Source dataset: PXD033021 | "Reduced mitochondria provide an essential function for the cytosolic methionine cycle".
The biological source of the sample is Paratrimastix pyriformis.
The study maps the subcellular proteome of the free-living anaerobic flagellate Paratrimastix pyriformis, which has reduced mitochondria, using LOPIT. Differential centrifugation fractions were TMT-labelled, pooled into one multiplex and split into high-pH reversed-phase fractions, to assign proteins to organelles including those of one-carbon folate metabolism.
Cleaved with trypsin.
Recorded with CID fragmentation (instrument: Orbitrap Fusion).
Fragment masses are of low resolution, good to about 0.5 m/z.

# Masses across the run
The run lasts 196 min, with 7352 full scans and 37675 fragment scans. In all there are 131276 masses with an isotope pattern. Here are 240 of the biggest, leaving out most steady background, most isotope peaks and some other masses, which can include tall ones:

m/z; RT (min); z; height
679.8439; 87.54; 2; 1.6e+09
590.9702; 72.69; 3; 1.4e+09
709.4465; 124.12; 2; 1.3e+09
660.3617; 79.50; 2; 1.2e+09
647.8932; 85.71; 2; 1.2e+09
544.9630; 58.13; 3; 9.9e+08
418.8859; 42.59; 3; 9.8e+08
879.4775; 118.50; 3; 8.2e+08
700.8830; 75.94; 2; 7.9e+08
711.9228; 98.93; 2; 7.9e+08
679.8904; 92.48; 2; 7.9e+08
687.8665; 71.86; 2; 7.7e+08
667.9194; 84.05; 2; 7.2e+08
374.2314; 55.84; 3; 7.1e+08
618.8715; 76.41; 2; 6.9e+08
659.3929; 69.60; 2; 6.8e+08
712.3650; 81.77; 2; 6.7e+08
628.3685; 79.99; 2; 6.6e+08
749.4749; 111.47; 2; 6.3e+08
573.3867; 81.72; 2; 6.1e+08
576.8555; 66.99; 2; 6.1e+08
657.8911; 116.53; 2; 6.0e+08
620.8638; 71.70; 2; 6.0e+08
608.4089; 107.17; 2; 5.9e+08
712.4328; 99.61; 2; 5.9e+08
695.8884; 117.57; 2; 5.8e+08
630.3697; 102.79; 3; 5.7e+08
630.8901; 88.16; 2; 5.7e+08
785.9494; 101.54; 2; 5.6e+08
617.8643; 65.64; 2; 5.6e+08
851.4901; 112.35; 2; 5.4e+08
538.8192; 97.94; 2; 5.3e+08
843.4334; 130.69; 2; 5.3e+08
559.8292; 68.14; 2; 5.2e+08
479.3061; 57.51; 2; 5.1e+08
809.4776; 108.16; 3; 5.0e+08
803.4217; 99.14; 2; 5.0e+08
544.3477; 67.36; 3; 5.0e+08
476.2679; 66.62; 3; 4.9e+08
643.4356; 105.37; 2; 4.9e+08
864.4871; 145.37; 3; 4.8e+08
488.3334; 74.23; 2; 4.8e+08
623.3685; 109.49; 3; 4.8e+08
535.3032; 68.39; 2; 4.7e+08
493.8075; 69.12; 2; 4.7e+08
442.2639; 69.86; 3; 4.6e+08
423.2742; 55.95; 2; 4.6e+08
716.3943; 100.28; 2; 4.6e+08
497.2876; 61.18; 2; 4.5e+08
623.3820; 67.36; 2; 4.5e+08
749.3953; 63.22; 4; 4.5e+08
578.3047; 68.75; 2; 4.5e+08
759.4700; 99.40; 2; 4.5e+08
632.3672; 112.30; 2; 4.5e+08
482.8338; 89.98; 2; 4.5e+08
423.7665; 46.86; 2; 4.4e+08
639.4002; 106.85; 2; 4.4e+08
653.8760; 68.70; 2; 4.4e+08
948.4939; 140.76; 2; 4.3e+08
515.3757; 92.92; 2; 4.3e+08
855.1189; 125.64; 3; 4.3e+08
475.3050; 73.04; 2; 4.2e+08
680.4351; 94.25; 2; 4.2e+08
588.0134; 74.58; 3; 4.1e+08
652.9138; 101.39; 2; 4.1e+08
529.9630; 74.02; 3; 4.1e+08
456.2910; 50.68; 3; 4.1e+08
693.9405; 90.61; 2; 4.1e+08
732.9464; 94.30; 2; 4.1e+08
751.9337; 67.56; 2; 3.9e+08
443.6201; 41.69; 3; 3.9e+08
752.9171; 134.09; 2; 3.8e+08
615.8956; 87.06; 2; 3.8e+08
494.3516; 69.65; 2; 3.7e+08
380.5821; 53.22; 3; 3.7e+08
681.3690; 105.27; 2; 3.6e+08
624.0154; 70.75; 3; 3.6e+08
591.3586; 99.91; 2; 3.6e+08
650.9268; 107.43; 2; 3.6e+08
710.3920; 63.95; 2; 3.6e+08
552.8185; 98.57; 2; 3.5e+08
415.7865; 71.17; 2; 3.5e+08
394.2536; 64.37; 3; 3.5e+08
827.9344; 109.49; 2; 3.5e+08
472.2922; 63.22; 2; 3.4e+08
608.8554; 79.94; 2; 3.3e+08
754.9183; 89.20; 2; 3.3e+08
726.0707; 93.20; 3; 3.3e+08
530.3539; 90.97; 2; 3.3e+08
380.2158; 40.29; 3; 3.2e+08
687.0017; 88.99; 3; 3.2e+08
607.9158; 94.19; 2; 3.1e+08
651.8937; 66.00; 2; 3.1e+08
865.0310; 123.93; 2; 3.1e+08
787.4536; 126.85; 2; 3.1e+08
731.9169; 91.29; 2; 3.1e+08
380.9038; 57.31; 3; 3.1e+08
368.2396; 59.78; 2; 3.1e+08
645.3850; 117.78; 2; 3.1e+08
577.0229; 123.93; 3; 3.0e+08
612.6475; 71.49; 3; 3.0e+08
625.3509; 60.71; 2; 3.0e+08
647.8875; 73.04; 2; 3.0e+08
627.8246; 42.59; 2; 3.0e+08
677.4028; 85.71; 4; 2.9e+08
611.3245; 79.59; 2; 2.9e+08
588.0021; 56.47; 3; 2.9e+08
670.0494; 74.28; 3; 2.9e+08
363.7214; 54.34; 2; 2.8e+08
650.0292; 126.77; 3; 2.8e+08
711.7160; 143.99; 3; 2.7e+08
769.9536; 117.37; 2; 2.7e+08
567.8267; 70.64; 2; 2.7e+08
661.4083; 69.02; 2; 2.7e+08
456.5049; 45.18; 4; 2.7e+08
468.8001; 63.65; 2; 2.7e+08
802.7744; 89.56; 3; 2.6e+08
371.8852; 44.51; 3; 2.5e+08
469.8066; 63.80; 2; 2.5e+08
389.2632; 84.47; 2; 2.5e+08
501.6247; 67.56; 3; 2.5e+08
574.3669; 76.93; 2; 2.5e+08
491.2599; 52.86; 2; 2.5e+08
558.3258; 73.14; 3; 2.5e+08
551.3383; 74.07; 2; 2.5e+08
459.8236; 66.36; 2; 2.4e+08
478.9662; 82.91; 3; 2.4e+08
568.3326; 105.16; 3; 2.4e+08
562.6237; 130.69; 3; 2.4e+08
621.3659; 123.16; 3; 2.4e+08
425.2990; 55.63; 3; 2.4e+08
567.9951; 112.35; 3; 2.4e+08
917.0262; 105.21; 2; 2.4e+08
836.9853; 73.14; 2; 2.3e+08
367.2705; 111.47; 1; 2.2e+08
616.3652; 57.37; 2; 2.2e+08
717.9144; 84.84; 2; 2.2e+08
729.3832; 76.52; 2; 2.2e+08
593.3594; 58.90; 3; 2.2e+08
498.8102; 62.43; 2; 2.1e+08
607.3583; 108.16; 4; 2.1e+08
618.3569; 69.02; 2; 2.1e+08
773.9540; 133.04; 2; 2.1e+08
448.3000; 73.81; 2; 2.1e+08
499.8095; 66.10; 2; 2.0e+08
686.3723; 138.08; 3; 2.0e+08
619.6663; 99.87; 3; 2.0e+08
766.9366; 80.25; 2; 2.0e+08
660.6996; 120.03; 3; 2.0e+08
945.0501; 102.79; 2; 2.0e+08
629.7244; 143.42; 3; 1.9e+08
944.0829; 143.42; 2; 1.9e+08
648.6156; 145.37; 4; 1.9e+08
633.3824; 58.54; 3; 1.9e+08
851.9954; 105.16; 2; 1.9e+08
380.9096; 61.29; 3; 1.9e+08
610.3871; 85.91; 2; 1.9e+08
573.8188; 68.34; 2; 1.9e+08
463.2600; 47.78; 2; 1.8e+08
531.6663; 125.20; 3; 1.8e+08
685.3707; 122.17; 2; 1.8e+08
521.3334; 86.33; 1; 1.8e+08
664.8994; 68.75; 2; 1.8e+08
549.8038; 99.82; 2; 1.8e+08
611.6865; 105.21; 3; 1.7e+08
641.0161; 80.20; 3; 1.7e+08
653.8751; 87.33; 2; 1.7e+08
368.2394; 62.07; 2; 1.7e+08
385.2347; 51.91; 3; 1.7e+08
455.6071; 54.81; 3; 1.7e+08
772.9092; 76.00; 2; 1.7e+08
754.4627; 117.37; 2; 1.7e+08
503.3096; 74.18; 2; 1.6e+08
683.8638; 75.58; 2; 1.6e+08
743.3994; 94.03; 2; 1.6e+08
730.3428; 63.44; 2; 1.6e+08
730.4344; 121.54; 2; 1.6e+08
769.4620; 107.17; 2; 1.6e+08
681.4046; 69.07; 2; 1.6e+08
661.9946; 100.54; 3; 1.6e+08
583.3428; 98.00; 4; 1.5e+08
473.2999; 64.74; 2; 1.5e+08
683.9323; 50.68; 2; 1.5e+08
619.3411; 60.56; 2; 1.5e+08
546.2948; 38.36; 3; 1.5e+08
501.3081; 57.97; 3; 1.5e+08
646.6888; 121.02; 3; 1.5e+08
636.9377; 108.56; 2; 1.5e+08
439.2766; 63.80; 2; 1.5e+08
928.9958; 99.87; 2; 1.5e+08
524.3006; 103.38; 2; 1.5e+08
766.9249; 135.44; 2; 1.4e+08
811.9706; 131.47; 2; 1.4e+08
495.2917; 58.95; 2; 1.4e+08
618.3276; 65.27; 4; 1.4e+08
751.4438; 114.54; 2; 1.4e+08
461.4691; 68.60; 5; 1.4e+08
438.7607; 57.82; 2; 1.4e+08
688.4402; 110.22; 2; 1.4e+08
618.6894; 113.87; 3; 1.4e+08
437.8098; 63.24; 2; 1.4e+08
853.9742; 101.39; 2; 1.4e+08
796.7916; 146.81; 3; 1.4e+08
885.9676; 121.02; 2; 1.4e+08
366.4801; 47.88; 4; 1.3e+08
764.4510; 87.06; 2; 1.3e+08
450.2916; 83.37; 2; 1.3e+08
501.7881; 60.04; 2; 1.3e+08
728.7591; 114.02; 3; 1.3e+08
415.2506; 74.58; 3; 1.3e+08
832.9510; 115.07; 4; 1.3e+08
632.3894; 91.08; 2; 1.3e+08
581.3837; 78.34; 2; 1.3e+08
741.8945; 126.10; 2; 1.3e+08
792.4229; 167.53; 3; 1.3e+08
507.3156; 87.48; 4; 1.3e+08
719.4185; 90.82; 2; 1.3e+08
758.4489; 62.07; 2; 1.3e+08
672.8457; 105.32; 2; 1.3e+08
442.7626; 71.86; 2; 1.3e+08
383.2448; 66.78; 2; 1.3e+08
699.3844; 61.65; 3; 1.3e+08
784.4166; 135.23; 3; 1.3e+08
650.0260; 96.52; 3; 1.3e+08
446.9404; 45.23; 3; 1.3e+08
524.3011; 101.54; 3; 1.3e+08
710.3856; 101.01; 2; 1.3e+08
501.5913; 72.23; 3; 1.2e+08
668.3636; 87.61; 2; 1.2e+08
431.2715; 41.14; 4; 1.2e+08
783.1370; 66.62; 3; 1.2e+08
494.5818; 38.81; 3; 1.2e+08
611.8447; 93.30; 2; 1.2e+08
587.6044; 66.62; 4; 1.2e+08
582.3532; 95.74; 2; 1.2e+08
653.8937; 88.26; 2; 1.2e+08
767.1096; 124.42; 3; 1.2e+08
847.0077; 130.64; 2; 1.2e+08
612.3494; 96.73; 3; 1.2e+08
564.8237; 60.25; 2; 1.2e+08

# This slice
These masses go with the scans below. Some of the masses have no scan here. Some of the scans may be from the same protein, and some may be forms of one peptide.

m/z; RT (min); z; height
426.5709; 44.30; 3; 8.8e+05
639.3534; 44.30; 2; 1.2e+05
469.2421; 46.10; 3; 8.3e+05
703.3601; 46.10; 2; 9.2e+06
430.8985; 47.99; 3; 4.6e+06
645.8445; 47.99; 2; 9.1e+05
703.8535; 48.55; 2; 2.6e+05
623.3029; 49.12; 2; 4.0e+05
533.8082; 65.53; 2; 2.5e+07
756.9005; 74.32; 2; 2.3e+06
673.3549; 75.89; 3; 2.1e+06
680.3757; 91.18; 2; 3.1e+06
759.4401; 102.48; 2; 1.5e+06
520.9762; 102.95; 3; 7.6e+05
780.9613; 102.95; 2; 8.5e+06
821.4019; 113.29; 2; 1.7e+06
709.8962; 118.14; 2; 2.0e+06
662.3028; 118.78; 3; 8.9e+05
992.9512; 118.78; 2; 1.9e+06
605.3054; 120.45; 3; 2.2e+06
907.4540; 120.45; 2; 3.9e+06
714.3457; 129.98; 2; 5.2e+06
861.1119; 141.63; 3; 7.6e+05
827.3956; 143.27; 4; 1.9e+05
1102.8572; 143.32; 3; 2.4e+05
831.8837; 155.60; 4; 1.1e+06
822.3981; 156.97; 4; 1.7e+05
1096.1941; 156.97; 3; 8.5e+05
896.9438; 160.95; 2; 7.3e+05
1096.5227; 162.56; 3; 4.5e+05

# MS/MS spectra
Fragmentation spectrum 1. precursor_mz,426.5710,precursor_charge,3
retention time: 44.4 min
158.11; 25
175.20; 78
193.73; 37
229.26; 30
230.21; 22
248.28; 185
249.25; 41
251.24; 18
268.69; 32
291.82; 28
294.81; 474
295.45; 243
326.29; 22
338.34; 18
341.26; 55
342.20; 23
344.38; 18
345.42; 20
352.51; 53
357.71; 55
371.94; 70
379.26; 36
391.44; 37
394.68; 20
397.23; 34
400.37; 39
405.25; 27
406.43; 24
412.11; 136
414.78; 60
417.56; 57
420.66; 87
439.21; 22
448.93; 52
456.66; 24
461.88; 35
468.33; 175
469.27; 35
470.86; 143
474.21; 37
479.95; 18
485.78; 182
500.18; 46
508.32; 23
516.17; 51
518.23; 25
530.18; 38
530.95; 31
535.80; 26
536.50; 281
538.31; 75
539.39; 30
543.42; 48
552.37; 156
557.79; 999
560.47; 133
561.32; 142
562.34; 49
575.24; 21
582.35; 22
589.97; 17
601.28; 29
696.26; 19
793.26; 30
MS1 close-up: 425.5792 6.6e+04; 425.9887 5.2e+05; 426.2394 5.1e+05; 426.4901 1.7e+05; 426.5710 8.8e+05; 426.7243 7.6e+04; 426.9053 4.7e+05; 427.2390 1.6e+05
Interpretation: [TMT6plex]-RVPC[Carbamidomethyl]PTYR (99%)
Interpreted peaks:
| m/z | ion |
|---|---|
| 175.20 | y1 +R |
| 338.34 | y2 +Y |
| 536.50 | y4 +PT |
| 420.66 | b5^2 |
| 470.86 | b6^2 +T |
| 552.37 | b7^2 +Y |
| 468.33 | b2-NH3 |
| 469.27 | b2-NH3 isotope |

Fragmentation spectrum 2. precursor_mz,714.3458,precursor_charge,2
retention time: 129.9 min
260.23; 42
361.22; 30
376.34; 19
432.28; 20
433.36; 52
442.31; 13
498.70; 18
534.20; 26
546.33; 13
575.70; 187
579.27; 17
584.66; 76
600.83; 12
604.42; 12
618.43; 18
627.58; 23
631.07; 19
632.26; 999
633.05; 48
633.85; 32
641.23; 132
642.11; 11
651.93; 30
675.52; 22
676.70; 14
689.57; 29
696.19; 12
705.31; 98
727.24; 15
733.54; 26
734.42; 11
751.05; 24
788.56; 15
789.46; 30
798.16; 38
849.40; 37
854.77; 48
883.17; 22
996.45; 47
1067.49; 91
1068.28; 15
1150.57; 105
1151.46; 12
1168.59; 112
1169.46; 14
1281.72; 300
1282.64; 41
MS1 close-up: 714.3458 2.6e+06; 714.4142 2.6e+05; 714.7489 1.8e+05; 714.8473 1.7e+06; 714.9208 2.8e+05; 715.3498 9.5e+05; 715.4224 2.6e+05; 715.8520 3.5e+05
Interpretation: [TMT6plex]-GTC[Carbamidomethyl]WDFATIQ (99%)
Interpreted peaks:
| m/z | ion |
|---|---|
| 260.23 | y2 +IQ |
| 361.22 | y3 +T |
| 432.28 | y4 +A |
| 849.40 | b5 |
| 996.45 | b6 +F |
| 1067.49 | b7 +A |
| 1168.59 | b8 +T |
| 1281.72 | b9 +I |
| 1150.57 | b8-H2O |
| 705.31 | parent-H2O^2 |
| 1151.46 | b8-H2O isotope |
| 1169.46 | b8 isotope |
| 1282.64 | b9 isotope |

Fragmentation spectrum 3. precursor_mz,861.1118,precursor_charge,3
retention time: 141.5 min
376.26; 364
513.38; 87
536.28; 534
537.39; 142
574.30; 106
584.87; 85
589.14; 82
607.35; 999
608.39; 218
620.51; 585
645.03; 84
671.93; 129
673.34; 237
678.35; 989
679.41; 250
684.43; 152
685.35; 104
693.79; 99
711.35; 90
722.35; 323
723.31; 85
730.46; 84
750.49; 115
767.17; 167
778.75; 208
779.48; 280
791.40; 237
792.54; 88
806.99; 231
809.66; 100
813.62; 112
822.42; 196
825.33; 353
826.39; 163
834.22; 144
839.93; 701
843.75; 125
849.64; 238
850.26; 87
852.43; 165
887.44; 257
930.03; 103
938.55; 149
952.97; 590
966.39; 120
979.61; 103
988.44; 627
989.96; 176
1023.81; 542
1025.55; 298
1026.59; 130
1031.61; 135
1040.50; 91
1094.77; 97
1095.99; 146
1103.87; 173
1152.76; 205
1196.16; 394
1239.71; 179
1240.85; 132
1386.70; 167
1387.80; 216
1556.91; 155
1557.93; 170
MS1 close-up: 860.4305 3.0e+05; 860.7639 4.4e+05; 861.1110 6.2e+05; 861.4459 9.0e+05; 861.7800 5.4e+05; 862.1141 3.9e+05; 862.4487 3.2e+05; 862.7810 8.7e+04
Interpretation: [TMT6plex]-DYVAFSQQAFGLSM[Oxidation]IAAC[Carbamidomethyl]K[TMT6plex] (99%)
Interpreted peaks:
| m/z | ion |
|---|---|
| 376.26 | y1 +K[TMT6plex] |
| 536.28 | y2 +C[Carbamidomethyl] |
| 791.40 | y5 +IAA |
| 938.55 | y6 +M[Oxidation] |
| 1025.55 | y7 +S |
| 513.38 | y7^2 |
| 671.93 | y10^2 +FGL |
| 825.33 | b5 |
| 1040.50 | b7 +SQ |
| 1239.71 | b9 +QA |
| 620.51 | b9^2 |
| 1386.70 | b10 +F |
| 693.79 | b10^2 |
| 722.35 | b11^2 +G |
| 1556.91 | b12 +L |
| 778.75 | b12^2 |
| 822.42 | b13^2 +S |
| 1023.81 | b17^2 |
| 813.62 | b13-H2O^2 |
| 607.35 | y3 or b3 |
| 678.35 | y4 or b4 |
| 952.97 | y15^2 or b15^2 |
| 988.44 | y16^2 or b16^2 |
| 537.39 | y2 isotope |
| 792.54 | y5 isotope |
| 826.39 | b5 isotope |
| 1026.59 | y7 isotope |
| 1240.85 | b9 isotope |
| 1557.93 | b12 isotope |

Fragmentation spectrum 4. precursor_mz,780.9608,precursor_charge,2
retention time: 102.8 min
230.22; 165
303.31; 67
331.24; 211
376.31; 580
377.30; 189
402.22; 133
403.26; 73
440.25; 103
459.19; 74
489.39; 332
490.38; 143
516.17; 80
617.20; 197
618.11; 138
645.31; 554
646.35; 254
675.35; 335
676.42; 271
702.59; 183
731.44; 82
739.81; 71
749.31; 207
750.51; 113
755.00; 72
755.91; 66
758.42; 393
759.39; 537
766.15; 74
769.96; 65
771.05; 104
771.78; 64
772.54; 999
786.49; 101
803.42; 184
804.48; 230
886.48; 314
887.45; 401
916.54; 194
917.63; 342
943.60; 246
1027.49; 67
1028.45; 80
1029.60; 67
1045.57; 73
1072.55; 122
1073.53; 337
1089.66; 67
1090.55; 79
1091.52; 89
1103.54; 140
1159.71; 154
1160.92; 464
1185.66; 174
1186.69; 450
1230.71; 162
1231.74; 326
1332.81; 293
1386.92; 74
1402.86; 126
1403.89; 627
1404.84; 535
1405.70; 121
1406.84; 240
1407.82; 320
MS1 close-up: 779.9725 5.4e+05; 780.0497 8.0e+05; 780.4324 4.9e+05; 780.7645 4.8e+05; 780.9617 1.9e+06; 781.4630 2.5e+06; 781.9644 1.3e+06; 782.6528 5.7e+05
Interpretation: [TMT6plex]-TAGGEIQWLK[TMT6plex] (99%)
Interpreted peaks:
| m/z | ion |
|---|---|
| 376.31 | y1 +K[TMT6plex] |
| 489.39 | y2 +L |
| 675.35 | y3 +W |
| 803.42 | y4 +Q |
| 916.54 | y5 +I |
| 1045.57 | y6 +E |
| 1159.71 | y8 +GG |
| 1230.71 | y9 +A |
| 331.24 | b1 +[TMT6plex]-T |
| 402.22 | b2 +A |
| 459.19 | b3 +G |
| 516.17 | b4 +G |
| 645.31 | b5 +E |
| 758.42 | b6 +I |
| 886.48 | b7 +Q |
| 1072.55 | b8 +W |
| 1185.66 | b9 +L |
| 786.49 | y4-NH3 |
| 1027.49 | y6-H2O |
| 303.31 | a1 |
| 377.30 | y1 isotope |
| 490.38 | y2 isotope |
| 646.35 | b5 isotope |

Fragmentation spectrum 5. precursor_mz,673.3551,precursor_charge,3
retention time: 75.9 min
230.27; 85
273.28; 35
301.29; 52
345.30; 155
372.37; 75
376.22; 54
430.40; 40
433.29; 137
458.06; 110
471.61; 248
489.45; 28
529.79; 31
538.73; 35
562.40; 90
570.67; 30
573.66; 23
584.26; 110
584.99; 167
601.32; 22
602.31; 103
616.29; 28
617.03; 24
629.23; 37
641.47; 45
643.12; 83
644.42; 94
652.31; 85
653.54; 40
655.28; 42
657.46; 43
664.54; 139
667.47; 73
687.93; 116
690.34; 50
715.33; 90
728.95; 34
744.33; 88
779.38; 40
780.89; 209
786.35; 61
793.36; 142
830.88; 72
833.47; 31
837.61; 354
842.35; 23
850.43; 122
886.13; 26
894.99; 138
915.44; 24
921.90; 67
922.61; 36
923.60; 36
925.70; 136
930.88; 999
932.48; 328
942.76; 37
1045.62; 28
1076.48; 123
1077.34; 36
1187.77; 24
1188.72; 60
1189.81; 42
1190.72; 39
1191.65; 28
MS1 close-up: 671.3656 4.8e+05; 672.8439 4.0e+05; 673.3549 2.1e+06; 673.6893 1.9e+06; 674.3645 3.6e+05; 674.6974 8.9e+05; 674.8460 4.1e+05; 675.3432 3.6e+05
Interpretation: [TMT6plex]-DLWAARPEC[Carbamidomethyl]QEGK[TMT6plex] (99%)
Interpreted peaks:
| m/z | ion |
|---|---|
| 376.22 | y1 +K[TMT6plex] |
| 433.29 | y2 +G |
| 562.40 | y3 +E |
| 690.34 | y4 +Q |
| 850.43 | y5 +C[Carbamidomethyl] |
| 1076.48 | y7 +PE |
| 538.73 | y7^2 |
| 617.03 | y8^2 +R |
| 652.31 | y9^2 +A |
| 687.93 | y10^2 +A |
| 780.89 | y11^2 +W |
| 837.61 | y12^2 +L |
| 345.30 | b1 +[TMT6plex]-D |
| 458.06 | b2 +L |
| 644.42 | b3 +W |
| 715.33 | b4 +A |
| 786.35 | b5 +A |
| 471.61 | b6^2 +R |
| 584.99 | b8^2 +PE |
| 728.95 | b10^2 +C[Carbamidomethyl]Q |
| 793.36 | b11^2 +E |
| 833.47 | y5-NH3 |
| 430.40 | a2 |
| 616.29 | a3 |
| 1077.34 | y7 isotope |

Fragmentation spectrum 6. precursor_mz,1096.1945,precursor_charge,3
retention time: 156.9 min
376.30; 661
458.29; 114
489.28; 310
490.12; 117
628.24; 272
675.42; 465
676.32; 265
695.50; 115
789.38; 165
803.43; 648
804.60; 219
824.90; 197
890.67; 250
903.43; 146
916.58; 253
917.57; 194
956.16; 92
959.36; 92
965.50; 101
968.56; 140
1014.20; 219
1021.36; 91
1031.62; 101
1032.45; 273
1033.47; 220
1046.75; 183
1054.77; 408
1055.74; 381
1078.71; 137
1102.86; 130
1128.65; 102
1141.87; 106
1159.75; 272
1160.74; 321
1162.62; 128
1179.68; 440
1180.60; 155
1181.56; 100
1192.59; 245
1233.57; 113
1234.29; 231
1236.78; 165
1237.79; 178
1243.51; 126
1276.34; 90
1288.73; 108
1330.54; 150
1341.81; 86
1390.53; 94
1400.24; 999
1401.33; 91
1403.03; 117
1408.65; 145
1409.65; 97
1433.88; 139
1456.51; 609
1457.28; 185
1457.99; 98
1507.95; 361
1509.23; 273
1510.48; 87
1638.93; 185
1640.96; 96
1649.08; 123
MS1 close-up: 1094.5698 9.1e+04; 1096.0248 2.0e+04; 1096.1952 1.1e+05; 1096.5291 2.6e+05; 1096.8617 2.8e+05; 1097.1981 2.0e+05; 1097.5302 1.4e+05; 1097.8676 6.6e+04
Interpretation: [TMT6plex]-DIGIC[Carbamidomethyl]DEFGDGVMDGSTEGGEIQWLK[TMT6plex] (99%)
Interpreted peaks:
| m/z | ion |
|---|---|
| 376.30 | y1 +K[TMT6plex] |
| 489.28 | y2 +L |
| 675.42 | y3 +W |
| 803.43 | y4 +Q |
| 916.58 | y5 +I |
| 1102.86 | y7 +GE |
| 1159.75 | y8 +G |
| 1288.73 | y9 +E |
| 695.50 | y10^2 +T |
| 824.90 | y13^2 +DGS |
| 890.67 | y14^2 +M |
| 968.56 | y16^2 +GV |
| 1054.77 | y18^2 +GD |
| 1192.59 | y20^2 +EF |
| 1330.54 | y22^2 +C[Carbamidomethyl]D |
| 458.29 | b2 +[TMT6plex]-DI |
| 628.24 | b4 +GI |
| 903.43 | b6 +C[Carbamidomethyl]D |
| 1032.45 | b7 +E |
| 1179.68 | b8 +F |
| 1408.65 | b11 +GDG |
| 1507.95 | b12 +V |
| 1456.51 | b25^2 |
| 1233.57 | b22-H2O^2 |
| 1390.53 | b11-H2O or b24-H2O^2 |
| 490.12 | y2 isotope |
| 676.32 | y3 isotope |
| 804.60 | y4 isotope |
| 1033.47 | b7 isotope |
| 1180.60 | b8 isotope |
| 1409.65 | b11 isotope |

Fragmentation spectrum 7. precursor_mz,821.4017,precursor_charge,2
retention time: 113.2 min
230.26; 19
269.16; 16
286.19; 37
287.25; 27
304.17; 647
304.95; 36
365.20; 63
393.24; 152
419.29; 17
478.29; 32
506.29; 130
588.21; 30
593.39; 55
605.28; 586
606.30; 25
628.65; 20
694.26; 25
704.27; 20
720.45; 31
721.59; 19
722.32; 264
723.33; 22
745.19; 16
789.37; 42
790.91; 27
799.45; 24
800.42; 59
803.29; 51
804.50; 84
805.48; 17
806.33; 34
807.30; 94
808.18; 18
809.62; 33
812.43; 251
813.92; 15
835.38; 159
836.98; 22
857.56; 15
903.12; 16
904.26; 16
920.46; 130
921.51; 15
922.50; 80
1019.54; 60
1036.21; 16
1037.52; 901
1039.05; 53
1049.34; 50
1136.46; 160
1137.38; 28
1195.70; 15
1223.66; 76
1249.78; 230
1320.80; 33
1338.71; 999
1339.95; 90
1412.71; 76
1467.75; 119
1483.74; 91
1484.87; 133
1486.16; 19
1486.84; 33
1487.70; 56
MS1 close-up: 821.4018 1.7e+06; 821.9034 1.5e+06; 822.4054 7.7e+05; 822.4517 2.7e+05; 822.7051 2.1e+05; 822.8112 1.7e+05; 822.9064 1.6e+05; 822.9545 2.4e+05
Interpretation: [TMT6plex]-YLSEISDWDER (99%)
Interpreted peaks:
| m/z | ion |
|---|---|
| 304.17 | y2 +ER |
| 419.29 | y3 +D |
| 605.28 | y4 +W |
| 807.30 | y6 +SD |
| 920.46 | y7 +I |
| 1049.34 | y8 +E |
| 1136.46 | y9 +S |
| 393.24 | b1 +[TMT6plex]-Y |
| 506.29 | b2 +L |
| 593.39 | b3 +S |
| 722.32 | b4 +E |
| 835.38 | b5 +I |
| 922.50 | b6 +S |
| 1037.52 | b7 +D |
| 1223.66 | b8 +W |
| 1338.71 | b9 +D |
| 1467.75 | b10 +E |
| 286.19 | y2-H2O |
| 588.21 | y4-NH3 |
| 789.37 | y6-H2O |
| 704.27 | b4-H2O |
| 1019.54 | b7-H2O |
| 365.20 | a1 |
| 478.29 | a2 |
| 694.26 | a4 |
| 812.43 | parent-H2O^2 |
| 606.30 | y4 isotope |
| 723.33 | b4 isotope |
| 808.18 | y6 isotope |
| 921.51 | y7 isotope |
| 1137.38 | y9 isotope |

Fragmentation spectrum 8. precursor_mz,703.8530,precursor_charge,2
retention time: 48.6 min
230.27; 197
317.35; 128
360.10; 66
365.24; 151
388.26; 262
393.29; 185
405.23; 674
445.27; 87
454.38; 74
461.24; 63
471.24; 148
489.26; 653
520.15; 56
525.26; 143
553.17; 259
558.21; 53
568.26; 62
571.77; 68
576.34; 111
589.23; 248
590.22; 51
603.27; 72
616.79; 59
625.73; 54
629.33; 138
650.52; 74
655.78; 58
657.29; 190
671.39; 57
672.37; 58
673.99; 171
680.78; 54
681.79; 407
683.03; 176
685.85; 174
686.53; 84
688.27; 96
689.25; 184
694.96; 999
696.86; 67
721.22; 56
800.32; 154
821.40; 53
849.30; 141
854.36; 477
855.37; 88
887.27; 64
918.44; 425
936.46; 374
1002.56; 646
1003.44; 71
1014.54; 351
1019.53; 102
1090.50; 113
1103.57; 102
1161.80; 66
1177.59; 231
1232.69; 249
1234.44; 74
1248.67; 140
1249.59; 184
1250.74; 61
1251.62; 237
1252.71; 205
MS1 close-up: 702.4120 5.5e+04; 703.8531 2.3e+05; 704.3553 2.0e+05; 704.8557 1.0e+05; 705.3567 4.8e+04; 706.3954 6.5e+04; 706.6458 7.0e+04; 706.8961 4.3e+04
Interpretation: [TMT6plex]-SATPDVSDTQ[Deamidated]R (99%)
Interpreted peaks:
| m/z | ion |
|---|---|
| 405.23 | y3 +TQ[Deamidated]R |
| 520.15 | y4 +D |
| 821.40 | y7 +DVS |
| 918.44 | y8 +P |
| 1019.53 | y9 +T |
| 1090.50 | y10 +A |
| 317.35 | b1 +[TMT6plex]-S |
| 388.26 | b2 +A |
| 489.26 | b3 +T |
| 800.32 | b6 +PDV |
| 1002.56 | b8 +SD |
| 1103.57 | b9 +T |
| 1232.69 | b10 +Q[Deamidated] |
| 589.23 | y5-H2O |
| 688.27 | y6-H2O |
| 689.25 | y6-NH3 |
| 471.24 | b3-H2O |
| 568.26 | b4-H2O |
| 461.24 | a3 |
| 694.96 | parent-H2O^2 |
| 1003.44 | b8 isotope |

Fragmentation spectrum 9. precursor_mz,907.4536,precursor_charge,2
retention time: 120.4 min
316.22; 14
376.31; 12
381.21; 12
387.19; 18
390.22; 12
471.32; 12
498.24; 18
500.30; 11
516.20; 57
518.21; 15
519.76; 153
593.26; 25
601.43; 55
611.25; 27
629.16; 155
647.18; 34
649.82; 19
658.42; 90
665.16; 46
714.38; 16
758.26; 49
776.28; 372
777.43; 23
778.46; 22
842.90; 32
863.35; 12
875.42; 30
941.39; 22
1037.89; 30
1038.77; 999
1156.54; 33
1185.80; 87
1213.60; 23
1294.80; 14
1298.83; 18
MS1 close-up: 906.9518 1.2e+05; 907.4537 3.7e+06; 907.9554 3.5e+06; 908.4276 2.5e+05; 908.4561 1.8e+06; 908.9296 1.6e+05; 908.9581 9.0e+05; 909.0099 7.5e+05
Interpretation: [Acetyl]-SEGAELM[Oxidation]PPWGPQK[TMT6plex] (99%)
Interpreted peaks:
| m/z | ion |
|---|---|
| 376.31 | y1 +K[TMT6plex] |
| 601.43 | y3 +PQ |
| 658.42 | y4 +G |
| 941.39 | y6 +PW |
| 1038.77 | y7 +P |
| 519.76 | y7^2 |
| 1185.80 | y8 +M[Oxidation] |
| 593.26 | y8^2 |
| 842.90 | y13^2 |
| 387.19 | b4 |
| 516.20 | b5 +E |
| 629.16 | b6 +L |
| 776.28 | b7 +M[Oxidation] |
| 1156.54 | b10 +PPW |
| 1213.60 | b11 +G |
| 498.24 | b5-H2O |
| 611.25 | b6-H2O |
| 758.26 | b7-H2O |
| 777.43 | b7 isotope |

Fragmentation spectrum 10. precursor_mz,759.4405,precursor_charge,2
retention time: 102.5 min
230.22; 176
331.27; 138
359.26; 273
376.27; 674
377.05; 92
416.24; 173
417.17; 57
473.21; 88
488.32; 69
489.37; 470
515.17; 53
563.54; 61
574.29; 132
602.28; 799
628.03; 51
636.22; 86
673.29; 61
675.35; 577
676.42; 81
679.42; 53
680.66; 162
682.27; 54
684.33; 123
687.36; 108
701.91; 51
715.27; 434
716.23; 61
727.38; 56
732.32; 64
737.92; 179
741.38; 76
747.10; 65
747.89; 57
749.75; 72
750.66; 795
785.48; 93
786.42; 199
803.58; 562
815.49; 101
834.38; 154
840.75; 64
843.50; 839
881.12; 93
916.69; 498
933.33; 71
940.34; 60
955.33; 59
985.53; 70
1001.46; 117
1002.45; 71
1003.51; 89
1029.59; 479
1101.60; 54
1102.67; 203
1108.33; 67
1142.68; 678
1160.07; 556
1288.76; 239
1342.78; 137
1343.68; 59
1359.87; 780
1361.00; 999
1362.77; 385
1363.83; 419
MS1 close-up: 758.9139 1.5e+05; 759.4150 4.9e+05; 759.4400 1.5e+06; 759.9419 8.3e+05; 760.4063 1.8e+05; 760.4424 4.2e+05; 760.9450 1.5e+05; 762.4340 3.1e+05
Against scan 6, this peptide measures about 1768.70 Da lighter. The peaks in common include that scan's y1, y2, y3, y4, y5 and y7.
Interpretation: [TMT6plex]-EGGEIQWLK[TMT6plex] (99%)
Interpreted peaks:
| m/z | ion |
|---|---|
| 376.27 | y1 +K[TMT6plex] |
| 489.37 | y2 +L |
| 675.35 | y3 +W |
| 803.58 | y4 +Q |
| 916.69 | y5 +I |
| 1102.67 | y7 +GE |
| 359.26 | b1 +[TMT6plex]-E |
| 416.24 | b2 +G |
| 473.21 | b3 +G |
| 602.28 | b4 +E |
| 715.27 | b5 +I |
| 843.50 | b6 +Q |
| 1029.59 | b7 +W |
| 1142.68 | b8 +L |
| 785.48 | y4-H2O |
| 786.42 | y4-NH3 |
| 331.27 | a1 |
| 574.29 | a4 |
| 815.49 | a6 |
| 750.66 | parent-H2O^2 |
| 417.17 | b2 isotope |
| 676.42 | y3 isotope |
| 716.23 | b5 isotope |

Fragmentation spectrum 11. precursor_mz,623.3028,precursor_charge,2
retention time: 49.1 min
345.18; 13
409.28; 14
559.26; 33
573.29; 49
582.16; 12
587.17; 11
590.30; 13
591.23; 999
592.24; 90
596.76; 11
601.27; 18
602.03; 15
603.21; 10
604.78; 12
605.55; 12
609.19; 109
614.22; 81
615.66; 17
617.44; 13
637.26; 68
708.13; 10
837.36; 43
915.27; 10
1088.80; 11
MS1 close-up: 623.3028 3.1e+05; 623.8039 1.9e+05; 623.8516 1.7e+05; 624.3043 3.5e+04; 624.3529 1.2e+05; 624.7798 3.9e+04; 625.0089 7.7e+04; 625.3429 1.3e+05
Interpretation: [TMT6plex]-TYDVEM[Oxidation]SR (95%)
Interpreted peaks:
| m/z | ion |
|---|---|
| 637.26 | y5 |
| 609.19 | b3 +[TMT6plex]-TYD |
| 837.36 | b5 +VE |
| 591.23 | b3-H2O |
| 614.22 | parent-H2O^2 |
| 592.24 | b3-H2O isotope |

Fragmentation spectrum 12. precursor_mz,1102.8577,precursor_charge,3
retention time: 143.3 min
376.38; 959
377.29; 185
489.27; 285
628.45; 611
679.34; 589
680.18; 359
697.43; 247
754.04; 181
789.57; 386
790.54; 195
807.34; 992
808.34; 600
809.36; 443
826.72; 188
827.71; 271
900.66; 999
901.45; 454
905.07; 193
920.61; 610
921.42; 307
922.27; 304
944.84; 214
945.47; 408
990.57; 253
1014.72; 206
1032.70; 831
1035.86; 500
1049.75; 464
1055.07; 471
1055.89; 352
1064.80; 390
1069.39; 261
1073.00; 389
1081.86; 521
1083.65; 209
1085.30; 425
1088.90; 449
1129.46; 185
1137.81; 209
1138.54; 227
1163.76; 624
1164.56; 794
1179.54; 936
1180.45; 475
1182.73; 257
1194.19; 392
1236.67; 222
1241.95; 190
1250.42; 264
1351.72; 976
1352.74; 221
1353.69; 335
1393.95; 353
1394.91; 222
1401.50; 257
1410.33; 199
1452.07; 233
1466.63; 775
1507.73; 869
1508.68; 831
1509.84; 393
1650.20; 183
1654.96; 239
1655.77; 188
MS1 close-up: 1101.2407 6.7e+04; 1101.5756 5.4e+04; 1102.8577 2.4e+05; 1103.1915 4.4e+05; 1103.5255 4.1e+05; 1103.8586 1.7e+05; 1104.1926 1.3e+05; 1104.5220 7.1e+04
Against scan 6, the neutral mass is about 19.99 Da heavier. Recurring here: scan 6's b4, b8, b12, y1 and y2. Shifted by that mass, divided by the ion's charge: that scan's b25^2 to 1466.63, y14^2 to 900.66, y18^2 to 1064.80.
Interpretation: [TMT6plex]-DIGIC[Carbamidomethyl]DEFGDGVM[Oxidation]DGSTEGGEIQW[Trp->Kynurenin]LK[TMT6plex] (90%)
Interpreted peaks:
| m/z | ion |
|---|---|
| 376.38 | y1 +K[TMT6plex] |
| 489.27 | y2 +L |
| 679.34 | y3 +W[Trp->Kynurenin] |
| 807.34 | y4 +Q |
| 920.61 | y5 +I |
| 1049.75 | y6 +E |
| 1163.76 | y8 +GG |
| 1393.95 | y10 +TE |
| 697.43 | y10^2 |
| 900.66 | y14^2 |
| 1035.86 | y17^2 +DGV |
| 1064.80 | y18^2 +G |
| 1138.54 | y19^2 +F |
| 628.45 | b4 |
| 1179.54 | b8 |
| 1236.67 | b9 +G |
| 1351.72 | b10 +D |
| 1507.73 | b12 +GV |
| 1654.96 | b13 +M[Oxidation] |
| 1194.19 | b21^2 |
| 1250.42 | b22^2 +I |
| 1466.63 | b25^2 +QW[Trp->Kynurenin]L |
| 789.57 | y4-H2O |
| 905.07 | b15-H2O^2 |
| 1129.46 | b20^2 or y19-H2O^2 |
| 377.29 | y1 isotope |
| 790.54 | y4-H2O isotope |
| 808.34 | y4 isotope |
| 921.42 | y5 isotope |
| 1180.45 | b8 isotope |
| 1352.74 | b10 isotope |
| 1394.91 | y10 isotope |
| 1508.68 | b12 isotope |
| 1655.77 | b13 isotope |

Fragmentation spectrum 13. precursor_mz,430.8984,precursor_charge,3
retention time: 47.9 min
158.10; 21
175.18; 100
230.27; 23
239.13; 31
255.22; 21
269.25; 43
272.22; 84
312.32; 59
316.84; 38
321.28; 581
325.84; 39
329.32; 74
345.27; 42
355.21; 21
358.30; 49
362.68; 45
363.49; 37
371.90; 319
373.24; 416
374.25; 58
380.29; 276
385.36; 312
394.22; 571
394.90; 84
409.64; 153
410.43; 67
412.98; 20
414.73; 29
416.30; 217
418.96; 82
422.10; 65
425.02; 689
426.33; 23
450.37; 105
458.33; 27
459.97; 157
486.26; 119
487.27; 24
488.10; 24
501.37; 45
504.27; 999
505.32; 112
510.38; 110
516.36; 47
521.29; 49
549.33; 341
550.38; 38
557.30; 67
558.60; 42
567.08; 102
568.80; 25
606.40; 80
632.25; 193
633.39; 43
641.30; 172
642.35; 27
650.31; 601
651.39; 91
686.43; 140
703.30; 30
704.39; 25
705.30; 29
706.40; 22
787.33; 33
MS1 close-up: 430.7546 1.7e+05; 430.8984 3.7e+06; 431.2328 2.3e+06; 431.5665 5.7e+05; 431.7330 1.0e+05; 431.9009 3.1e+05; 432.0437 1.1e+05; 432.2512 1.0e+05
Interpretation: [TMT6plex]-YGVTHMTPR (99%)
Interpreted peaks:
| m/z | ion |
|---|---|
| 175.18 | y1 +R |
| 272.22 | y2 +P |
| 373.24 | y3 +T |
| 504.27 | y4 +M |
| 641.30 | y5 +H |
| 321.28 | y5^2 |
| 371.90 | y6^2 +T |
| 450.37 | b2 +[TMT6plex]-YG |
| 549.33 | b3 +V |
| 650.31 | b4 +T |
| 394.22 | b5^2 +H |
| 459.97 | b6^2 +M |
| 510.38 | b7^2 +T |
| 158.10 | y1-NH3 |
| 355.21 | y3-H2O |
| 486.26 | y4-H2O |
| 385.36 | b5-H2O^2 |
| 425.02 | parent-H2O^3 |
| 374.25 | y3 isotope |
| 505.32 | y4 isotope |
| 550.38 | b3 isotope |
| 642.35 | y5 isotope |
| 651.39 | b4 isotope |

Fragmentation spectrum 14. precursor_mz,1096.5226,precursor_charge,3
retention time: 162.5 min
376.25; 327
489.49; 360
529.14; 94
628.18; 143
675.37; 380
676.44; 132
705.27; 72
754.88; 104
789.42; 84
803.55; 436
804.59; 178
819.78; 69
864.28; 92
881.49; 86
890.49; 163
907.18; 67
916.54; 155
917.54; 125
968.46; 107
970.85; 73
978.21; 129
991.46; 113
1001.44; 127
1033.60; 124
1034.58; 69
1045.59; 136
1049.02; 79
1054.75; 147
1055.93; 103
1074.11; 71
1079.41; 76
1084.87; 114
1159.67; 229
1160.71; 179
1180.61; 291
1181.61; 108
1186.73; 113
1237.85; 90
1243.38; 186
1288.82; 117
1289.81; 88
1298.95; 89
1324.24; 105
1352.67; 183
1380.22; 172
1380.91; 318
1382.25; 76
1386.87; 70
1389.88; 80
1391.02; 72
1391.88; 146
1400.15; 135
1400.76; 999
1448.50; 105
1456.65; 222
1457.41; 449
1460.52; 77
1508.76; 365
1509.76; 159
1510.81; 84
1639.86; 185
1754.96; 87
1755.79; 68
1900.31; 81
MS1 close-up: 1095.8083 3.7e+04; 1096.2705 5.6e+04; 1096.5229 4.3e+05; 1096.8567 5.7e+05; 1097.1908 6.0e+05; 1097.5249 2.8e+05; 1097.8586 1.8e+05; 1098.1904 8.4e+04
Interpretation: no peptide assigned

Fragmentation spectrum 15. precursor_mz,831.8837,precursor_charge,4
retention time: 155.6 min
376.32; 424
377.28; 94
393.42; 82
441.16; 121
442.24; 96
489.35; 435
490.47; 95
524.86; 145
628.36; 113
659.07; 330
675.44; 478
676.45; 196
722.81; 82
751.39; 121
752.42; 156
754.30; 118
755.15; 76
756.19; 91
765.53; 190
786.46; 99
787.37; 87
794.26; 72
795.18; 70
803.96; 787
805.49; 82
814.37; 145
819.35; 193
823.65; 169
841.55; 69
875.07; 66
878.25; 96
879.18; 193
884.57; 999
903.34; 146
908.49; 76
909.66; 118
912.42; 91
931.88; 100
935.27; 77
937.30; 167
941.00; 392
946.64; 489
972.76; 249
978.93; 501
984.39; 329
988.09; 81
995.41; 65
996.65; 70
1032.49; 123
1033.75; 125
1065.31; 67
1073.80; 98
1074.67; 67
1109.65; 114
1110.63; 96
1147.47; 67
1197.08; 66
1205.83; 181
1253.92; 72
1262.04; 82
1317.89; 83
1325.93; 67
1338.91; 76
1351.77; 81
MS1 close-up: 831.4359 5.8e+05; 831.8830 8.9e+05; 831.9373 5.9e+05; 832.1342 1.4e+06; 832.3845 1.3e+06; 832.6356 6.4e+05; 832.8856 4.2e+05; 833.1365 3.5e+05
Interpretation: [TMT6plex]-DIGIC[Carbamidomethyl]DEFGDGVMDGSTEGGEIQWLK[TMT6plex] plus a calcium ion in place of two protons (+37.947 Da), site not determined (40%)
Interpreted peaks:
| m/z | ion |
|---|---|
| 376.32 | y1 +K[TMT6plex] |
| 489.35 | y2 +L |
| 675.44 | y3 +W |
| 909.66 | y14^2 |
| 1073.80 | y18^2 |
| 628.36 | b4 |
| 903.34 | b6 +C[Carbamidomethyl]D |
| 1032.49 | b7 +E |
| 786.46 | y4-NH3 or y12^2 |
| 377.28 | y1 isotope |
| 490.47 | y2 isotope |
| 676.45 | y3 isotope |

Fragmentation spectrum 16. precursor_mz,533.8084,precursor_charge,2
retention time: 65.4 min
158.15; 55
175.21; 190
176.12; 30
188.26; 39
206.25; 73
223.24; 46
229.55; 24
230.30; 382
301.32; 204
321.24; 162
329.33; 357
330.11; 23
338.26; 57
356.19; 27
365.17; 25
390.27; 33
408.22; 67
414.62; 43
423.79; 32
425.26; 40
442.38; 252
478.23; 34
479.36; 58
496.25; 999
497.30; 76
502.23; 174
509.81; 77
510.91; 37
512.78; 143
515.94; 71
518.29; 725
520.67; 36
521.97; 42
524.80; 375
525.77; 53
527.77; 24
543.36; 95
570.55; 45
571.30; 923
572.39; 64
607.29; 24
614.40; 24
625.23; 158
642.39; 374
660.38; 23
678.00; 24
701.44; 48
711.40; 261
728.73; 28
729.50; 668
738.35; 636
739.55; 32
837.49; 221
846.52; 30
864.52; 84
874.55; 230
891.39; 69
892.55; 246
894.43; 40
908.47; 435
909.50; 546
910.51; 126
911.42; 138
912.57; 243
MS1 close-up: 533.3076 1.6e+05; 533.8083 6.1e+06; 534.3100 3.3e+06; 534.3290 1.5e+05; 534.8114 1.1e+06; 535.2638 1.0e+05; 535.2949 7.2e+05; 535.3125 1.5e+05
Interpretation: [TMT6plex]-VLEASYR (99%)
Interpreted peaks:
| m/z | ion |
|---|---|
| 175.21 | y1 +R |
| 338.26 | y2 +Y |
| 425.26 | y3 +S |
| 496.25 | y4 +A |
| 625.23 | y5 +E |
| 738.35 | y6 +L |
| 329.33 | b1 +[TMT6plex]-V |
| 442.38 | b2 +L |
| 571.30 | b3 +E |
| 642.39 | b4 +A |
| 729.50 | b5 +S |
| 892.55 | b6 +Y |
| 158.15 | y1-NH3 |
| 321.24 | y2-NH3 |
| 408.22 | y3-NH3 |
| 478.23 | y4-H2O |
| 607.29 | y5-H2O |
| 711.40 | b5-H2O |
| 874.55 | b6-H2O |
| 301.32 | a1 |
| 543.36 | a3 |
| 614.40 | a4 |
| 701.44 | a5 |
| 864.52 | a6 |
| 524.80 | parent-H2O^2 |
| 497.30 | y4 isotope |
| 572.39 | b3 isotope |
| 739.55 | y6 isotope |

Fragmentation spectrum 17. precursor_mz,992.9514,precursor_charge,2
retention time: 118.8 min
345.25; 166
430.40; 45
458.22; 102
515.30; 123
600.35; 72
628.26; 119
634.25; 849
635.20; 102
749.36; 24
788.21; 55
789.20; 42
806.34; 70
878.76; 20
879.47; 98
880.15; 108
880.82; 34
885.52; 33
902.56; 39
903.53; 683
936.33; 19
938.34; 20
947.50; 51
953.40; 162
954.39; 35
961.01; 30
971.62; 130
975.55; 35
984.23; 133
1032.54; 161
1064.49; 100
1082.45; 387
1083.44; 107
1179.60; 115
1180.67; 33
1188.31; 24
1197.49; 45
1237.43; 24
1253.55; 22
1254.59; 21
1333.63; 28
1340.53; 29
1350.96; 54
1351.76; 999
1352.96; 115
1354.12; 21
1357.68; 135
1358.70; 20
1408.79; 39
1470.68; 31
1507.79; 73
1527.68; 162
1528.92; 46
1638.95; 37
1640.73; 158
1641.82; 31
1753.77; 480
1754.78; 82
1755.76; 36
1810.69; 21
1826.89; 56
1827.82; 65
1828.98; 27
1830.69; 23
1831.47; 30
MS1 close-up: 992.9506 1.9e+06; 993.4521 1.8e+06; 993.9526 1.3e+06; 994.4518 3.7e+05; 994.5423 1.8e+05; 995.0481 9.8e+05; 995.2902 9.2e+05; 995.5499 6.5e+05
Interpretation: [TMT6plex]-DIGIC[Carbamidomethyl]DEFGDGVMDGR (99%)
Interpreted peaks:
| m/z | ion |
|---|---|
| 634.25 | y6 |
| 749.36 | y7 +D |
| 806.34 | y8 +G |
| 953.40 | y9 +F |
| 1082.45 | y10 +E |
| 1197.49 | y11 +D |
| 1357.68 | y12 +C[Carbamidomethyl] |
| 1470.68 | y13 +I |
| 1527.68 | y14 +G |
| 1640.73 | y15 +I |
| 345.25 | b1 +[TMT6plex]-D |
| 458.22 | b2 +I |
| 515.30 | b3 +G |
| 628.26 | b4 +I |
| 903.53 | b6 +C[Carbamidomethyl]D |
| 1032.54 | b7 +E |
| 1179.60 | b8 +F |
| 1351.76 | b10 +GD |
| 1408.79 | b11 +G |
| 1507.79 | b12 +V |
| 1638.95 | b13 +M |
| 1753.77 | b14 +D |
| 1810.69 | b15 +G |
| 936.33 | y9-NH3 |
| 1064.49 | y10-H2O |
| 1340.53 | y12-NH3 |
| 885.52 | b6-H2O |
| 1333.63 | b10-H2O |
| 430.40 | a2 |
| 600.35 | a4 |
| 984.23 | parent-H2O^2 |
| 635.20 | y6 isotope |
| 954.39 | y9 isotope |
| 1083.44 | y10 isotope |
| 1180.67 | b8 isotope |
| 1352.96 | b10 isotope |
| 1358.70 | y12 isotope |
| 1641.82 | y15 isotope |
| 1754.78 | b14 isotope |

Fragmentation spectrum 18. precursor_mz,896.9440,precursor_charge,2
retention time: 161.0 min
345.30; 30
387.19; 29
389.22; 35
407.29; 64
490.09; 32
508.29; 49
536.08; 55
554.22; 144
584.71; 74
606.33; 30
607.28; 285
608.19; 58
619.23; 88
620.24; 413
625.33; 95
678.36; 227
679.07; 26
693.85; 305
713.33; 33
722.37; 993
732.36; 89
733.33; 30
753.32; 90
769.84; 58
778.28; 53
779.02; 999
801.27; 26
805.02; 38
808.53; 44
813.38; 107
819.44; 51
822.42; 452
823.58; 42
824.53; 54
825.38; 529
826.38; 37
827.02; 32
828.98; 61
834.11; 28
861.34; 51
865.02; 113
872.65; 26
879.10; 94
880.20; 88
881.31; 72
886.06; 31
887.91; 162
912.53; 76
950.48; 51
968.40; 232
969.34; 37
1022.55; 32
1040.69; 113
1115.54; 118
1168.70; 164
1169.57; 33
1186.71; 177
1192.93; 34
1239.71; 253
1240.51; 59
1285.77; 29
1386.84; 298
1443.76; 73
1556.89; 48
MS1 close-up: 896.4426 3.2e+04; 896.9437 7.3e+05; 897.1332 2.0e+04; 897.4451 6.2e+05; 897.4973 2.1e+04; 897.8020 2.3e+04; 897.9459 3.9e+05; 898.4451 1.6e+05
Relative to scan 3, this peptide measures about 788.44 Da lighter. Shared peaks include scan 3's b5, b7, b9, b10 and b12.
Interpretation: [TMT6plex]-DYVAFSQQAFGLSM (99%)
Interpreted peaks:
| m/z | ion |
|---|---|
| 407.29 | y4 |
| 554.22 | y5 +F |
| 625.33 | y6 +A |
| 753.32 | y7 +Q |
| 968.40 | y9 +SQ |
| 1115.54 | y10 +F |
| 1186.71 | y11 +A |
| 1285.77 | y12 +V |
| 345.30 | b1 +[TMT6plex]-D |
| 508.29 | b2 +Y |
| 607.28 | b3 +V |
| 678.36 | b4 +A |
| 825.38 | b5 +F |
| 912.53 | b6 +S |
| 1040.69 | b7 +Q |
| 1168.70 | b8 +Q |
| 1239.71 | b9 +A |
| 1386.84 | b10 +F |
| 1443.76 | b11 +G |
| 1556.89 | b12 +L |
| 389.22 | y4-H2O |
| 950.48 | y9-H2O |
| 1022.55 | b7-H2O |
| 887.91 | parent-H2O^2 |
| 608.19 | b3 isotope |
| 826.38 | b5 isotope |
| 969.34 | y9 isotope |
| 1240.51 | b9 isotope |

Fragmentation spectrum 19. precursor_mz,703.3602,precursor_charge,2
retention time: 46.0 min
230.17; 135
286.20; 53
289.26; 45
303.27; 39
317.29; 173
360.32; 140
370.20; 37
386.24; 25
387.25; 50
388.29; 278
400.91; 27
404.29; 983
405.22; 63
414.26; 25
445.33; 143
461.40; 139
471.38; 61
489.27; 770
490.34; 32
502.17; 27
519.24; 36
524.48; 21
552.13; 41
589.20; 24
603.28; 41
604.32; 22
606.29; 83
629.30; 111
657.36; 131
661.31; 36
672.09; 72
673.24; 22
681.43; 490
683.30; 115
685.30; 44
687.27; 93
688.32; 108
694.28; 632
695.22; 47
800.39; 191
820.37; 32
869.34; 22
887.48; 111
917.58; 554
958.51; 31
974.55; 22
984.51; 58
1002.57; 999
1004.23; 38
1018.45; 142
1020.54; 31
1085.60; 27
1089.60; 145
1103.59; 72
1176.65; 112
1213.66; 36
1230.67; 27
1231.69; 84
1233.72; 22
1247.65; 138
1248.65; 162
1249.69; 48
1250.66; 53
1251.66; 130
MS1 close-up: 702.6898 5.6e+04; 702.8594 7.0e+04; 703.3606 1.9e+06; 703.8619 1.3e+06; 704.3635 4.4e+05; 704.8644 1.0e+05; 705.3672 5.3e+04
Against scan 8, the neutral mass is about 0.99 Da lighter. The peaks in common include that scan's b1, b2, b3, b6, b8 and b9.
Interpretation: [TMT6plex]-SATPDVSDTQR (99%)
Interpreted peaks:
| m/z | ion |
|---|---|
| 303.27 | y2 +QR |
| 404.29 | y3 +T |
| 519.24 | y4 +D |
| 606.29 | y5 +S |
| 820.37 | y7 +DV |
| 917.58 | y8 +P |
| 1018.45 | y9 +T |
| 1089.60 | y10 +A |
| 317.29 | b1 +[TMT6plex]-S |
| 388.29 | b2 +A |
| 489.27 | b3 +T |
| 800.39 | b6 +PDV |
| 887.48 | b7 +S |
| 1002.57 | b8 +D |
| 1103.59 | b9 +T |
| 1231.69 | b10 +Q |
| 286.20 | y2-NH3 |
| 386.24 | y3-H2O |
| 387.25 | y3-NH3 |
| 688.32 | y6-NH3 |
| 370.20 | b2-H2O |
| 471.38 | b3-H2O |
| 984.51 | b8-H2O |
| 1085.60 | b9-H2O |
| 1213.66 | b10-H2O |
| 289.26 | a1 |
| 360.32 | a2 |
| 461.40 | a3 |
| 974.55 | a8 |
| 694.28 | parent-H2O^2 |
| 405.22 | y3 isotope |
| 490.34 | b3 isotope |

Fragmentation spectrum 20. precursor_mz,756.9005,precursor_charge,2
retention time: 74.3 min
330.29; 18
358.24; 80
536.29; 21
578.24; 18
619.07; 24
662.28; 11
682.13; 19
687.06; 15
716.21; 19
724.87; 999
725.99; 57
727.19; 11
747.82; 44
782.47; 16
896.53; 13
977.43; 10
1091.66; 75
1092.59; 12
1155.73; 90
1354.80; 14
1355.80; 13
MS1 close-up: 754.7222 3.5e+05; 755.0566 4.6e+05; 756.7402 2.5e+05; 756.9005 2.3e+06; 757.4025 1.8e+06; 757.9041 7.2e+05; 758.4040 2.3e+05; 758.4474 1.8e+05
Interpretation: [TMT6plex]-QPM[Oxidation]EFVC[Carbamidomethyl]K[TMT6plex] (90%)
Interpreted peaks:
| m/z | ion |
|---|---|
| 536.29 | y2 +C[Carbamidomethyl]K[TMT6plex] |
| 1155.73 | y7 |
| 330.29 | a1 |
| 747.82 | parent-H2O^2 |

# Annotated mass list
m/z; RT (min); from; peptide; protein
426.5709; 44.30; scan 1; [TMT6plex]-RVPC[Carbamidomethyl]PTYR; Hect e3 ubiquitin (A0ABQ8UIW6)
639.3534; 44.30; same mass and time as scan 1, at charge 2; [TMT6plex]-RVPC[Carbamidomethyl]PTYR; Hect e3 ubiquitin (A0ABQ8UIW6)
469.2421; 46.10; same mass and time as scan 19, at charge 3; [TMT6plex]-SATPDVSDTQR; Hect e3 ubiquitin (A0ABQ8UIW6)
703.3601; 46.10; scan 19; [TMT6plex]-SATPDVSDTQR; Hect e3 ubiquitin (A0ABQ8UIW6)
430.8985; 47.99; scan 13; [TMT6plex]-YGVTHMTPR; Hect e3 ubiquitin (A0ABQ8UIW6)
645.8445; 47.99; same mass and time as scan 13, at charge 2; [TMT6plex]-YGVTHMTPR; Hect e3 ubiquitin (A0ABQ8UIW6)
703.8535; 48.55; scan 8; [TMT6plex]-SATPDVSDTQ[Deamidated]R; Hect e3 ubiquitin (A0ABQ8UIW6)
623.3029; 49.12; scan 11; [TMT6plex]-TYDVEM[Oxidation]SR; Hect e3 ubiquitin (A0ABQ8UIW6)
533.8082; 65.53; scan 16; [TMT6plex]-VLEASYR; Hect e3 ubiquitin (A0ABQ8UIW6)
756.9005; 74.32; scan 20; [TMT6plex]-QPM[Oxidation]EFVC[Carbamidomethyl]K[TMT6plex]; Hect e3 ubiquitin (A0ABQ8UIW6)
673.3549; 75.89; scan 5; [TMT6plex]-DLWAARPEC[Carbamidomethyl]QEGK[TMT6plex]; Hect e3 ubiquitin (A0ABQ8UIW6)
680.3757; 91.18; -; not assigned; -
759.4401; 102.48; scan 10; [TMT6plex]-EGGEIQWLK[TMT6plex]; Hect e3 ubiquitin (A0ABQ8UIW6)
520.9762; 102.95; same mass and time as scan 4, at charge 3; [TMT6plex]-TAGGEIQWLK[TMT6plex]; a variant or close relative of Hect e3 ubiquitin (A0ABQ8UIW6)
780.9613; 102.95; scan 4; [TMT6plex]-TAGGEIQWLK[TMT6plex]; a variant or close relative of Hect e3 ubiquitin (A0ABQ8UIW6)
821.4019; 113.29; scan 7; [TMT6plex]-YLSEISDWDER; Hect e3 ubiquitin (A0ABQ8UIW6)
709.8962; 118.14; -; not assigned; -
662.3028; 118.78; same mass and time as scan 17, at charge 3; [TMT6plex]-DIGIC[Carbamidomethyl]DEFGDGVMDGR; a variant or close relative of Hect e3 ubiquitin (A0ABQ8UIW6)
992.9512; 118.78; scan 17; [TMT6plex]-DIGIC[Carbamidomethyl]DEFGDGVMDGR; a variant or close relative of Hect e3 ubiquitin (A0ABQ8UIW6)
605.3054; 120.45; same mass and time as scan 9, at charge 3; [Acetyl]-SEGAELM[Oxidation]PPWGPQK[TMT6plex]; Hect e3 ubiquitin (A0ABQ8UIW6)
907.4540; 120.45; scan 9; [Acetyl]-SEGAELM[Oxidation]PPWGPQK[TMT6plex]; Hect e3 ubiquitin (A0ABQ8UIW6)
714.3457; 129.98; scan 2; [TMT6plex]-GTC[Carbamidomethyl]WDFATIQ; Hect e3 ubiquitin (A0ABQ8UIW6)
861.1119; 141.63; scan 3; [TMT6plex]-DYVAFSQQAFGLSM[Oxidation]IAAC[Carbamidomethyl]K[TMT6plex]; Hect e3 ubiquitin (A0ABQ8UIW6)
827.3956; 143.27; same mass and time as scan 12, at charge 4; [TMT6plex]-DIGIC[Carbamidomethyl]DEFGDGVM[Oxidation]DGSTEGGEIQW[Trp->Kynurenin]LK[TMT6plex]; Hect e3 ubiquitin (A0ABQ8UIW6)
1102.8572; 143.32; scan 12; [TMT6plex]-DIGIC[Carbamidomethyl]DEFGDGVM[Oxidation]DGSTEGGEIQW[Trp->Kynurenin]LK[TMT6plex]; Hect e3 ubiquitin (A0ABQ8UIW6)
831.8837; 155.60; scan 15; [TMT6plex]-DIGIC[Carbamidomethyl]DEFGDGVMDGSTEGGEIQWLK[TMT6plex] with a calcium ion in place of two protons (+37.947 Da); the site is not settled (only a guess); Hect e3 ubiquitin (A0ABQ8UIW6), if the peptide is right
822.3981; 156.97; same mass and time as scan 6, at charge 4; [TMT6plex]-DIGIC[Carbamidomethyl]DEFGDGVMDGSTEGGEIQWLK[TMT6plex]; Hect e3 ubiquitin (A0ABQ8UIW6)
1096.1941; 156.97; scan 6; [TMT6plex]-DIGIC[Carbamidomethyl]DEFGDGVMDGSTEGGEIQWLK[TMT6plex]; Hect e3 ubiquitin (A0ABQ8UIW6)
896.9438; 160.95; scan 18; [TMT6plex]-DYVAFSQQAFGLSM; Hect e3 ubiquitin (A0ABQ8UIW6)
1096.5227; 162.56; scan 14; not assigned; -

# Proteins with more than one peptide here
- Scans 1, 2, 3, 4, 5, 6, 7, 8, 9, 10, 11, 12, 13, 16, 17, 18, 19 and 20: 16 peptides of Hect e3 ubiquitin (PAPYR_5914, A0ABQ8UIW6) or of its close relatives. Scan 15 may belong here too.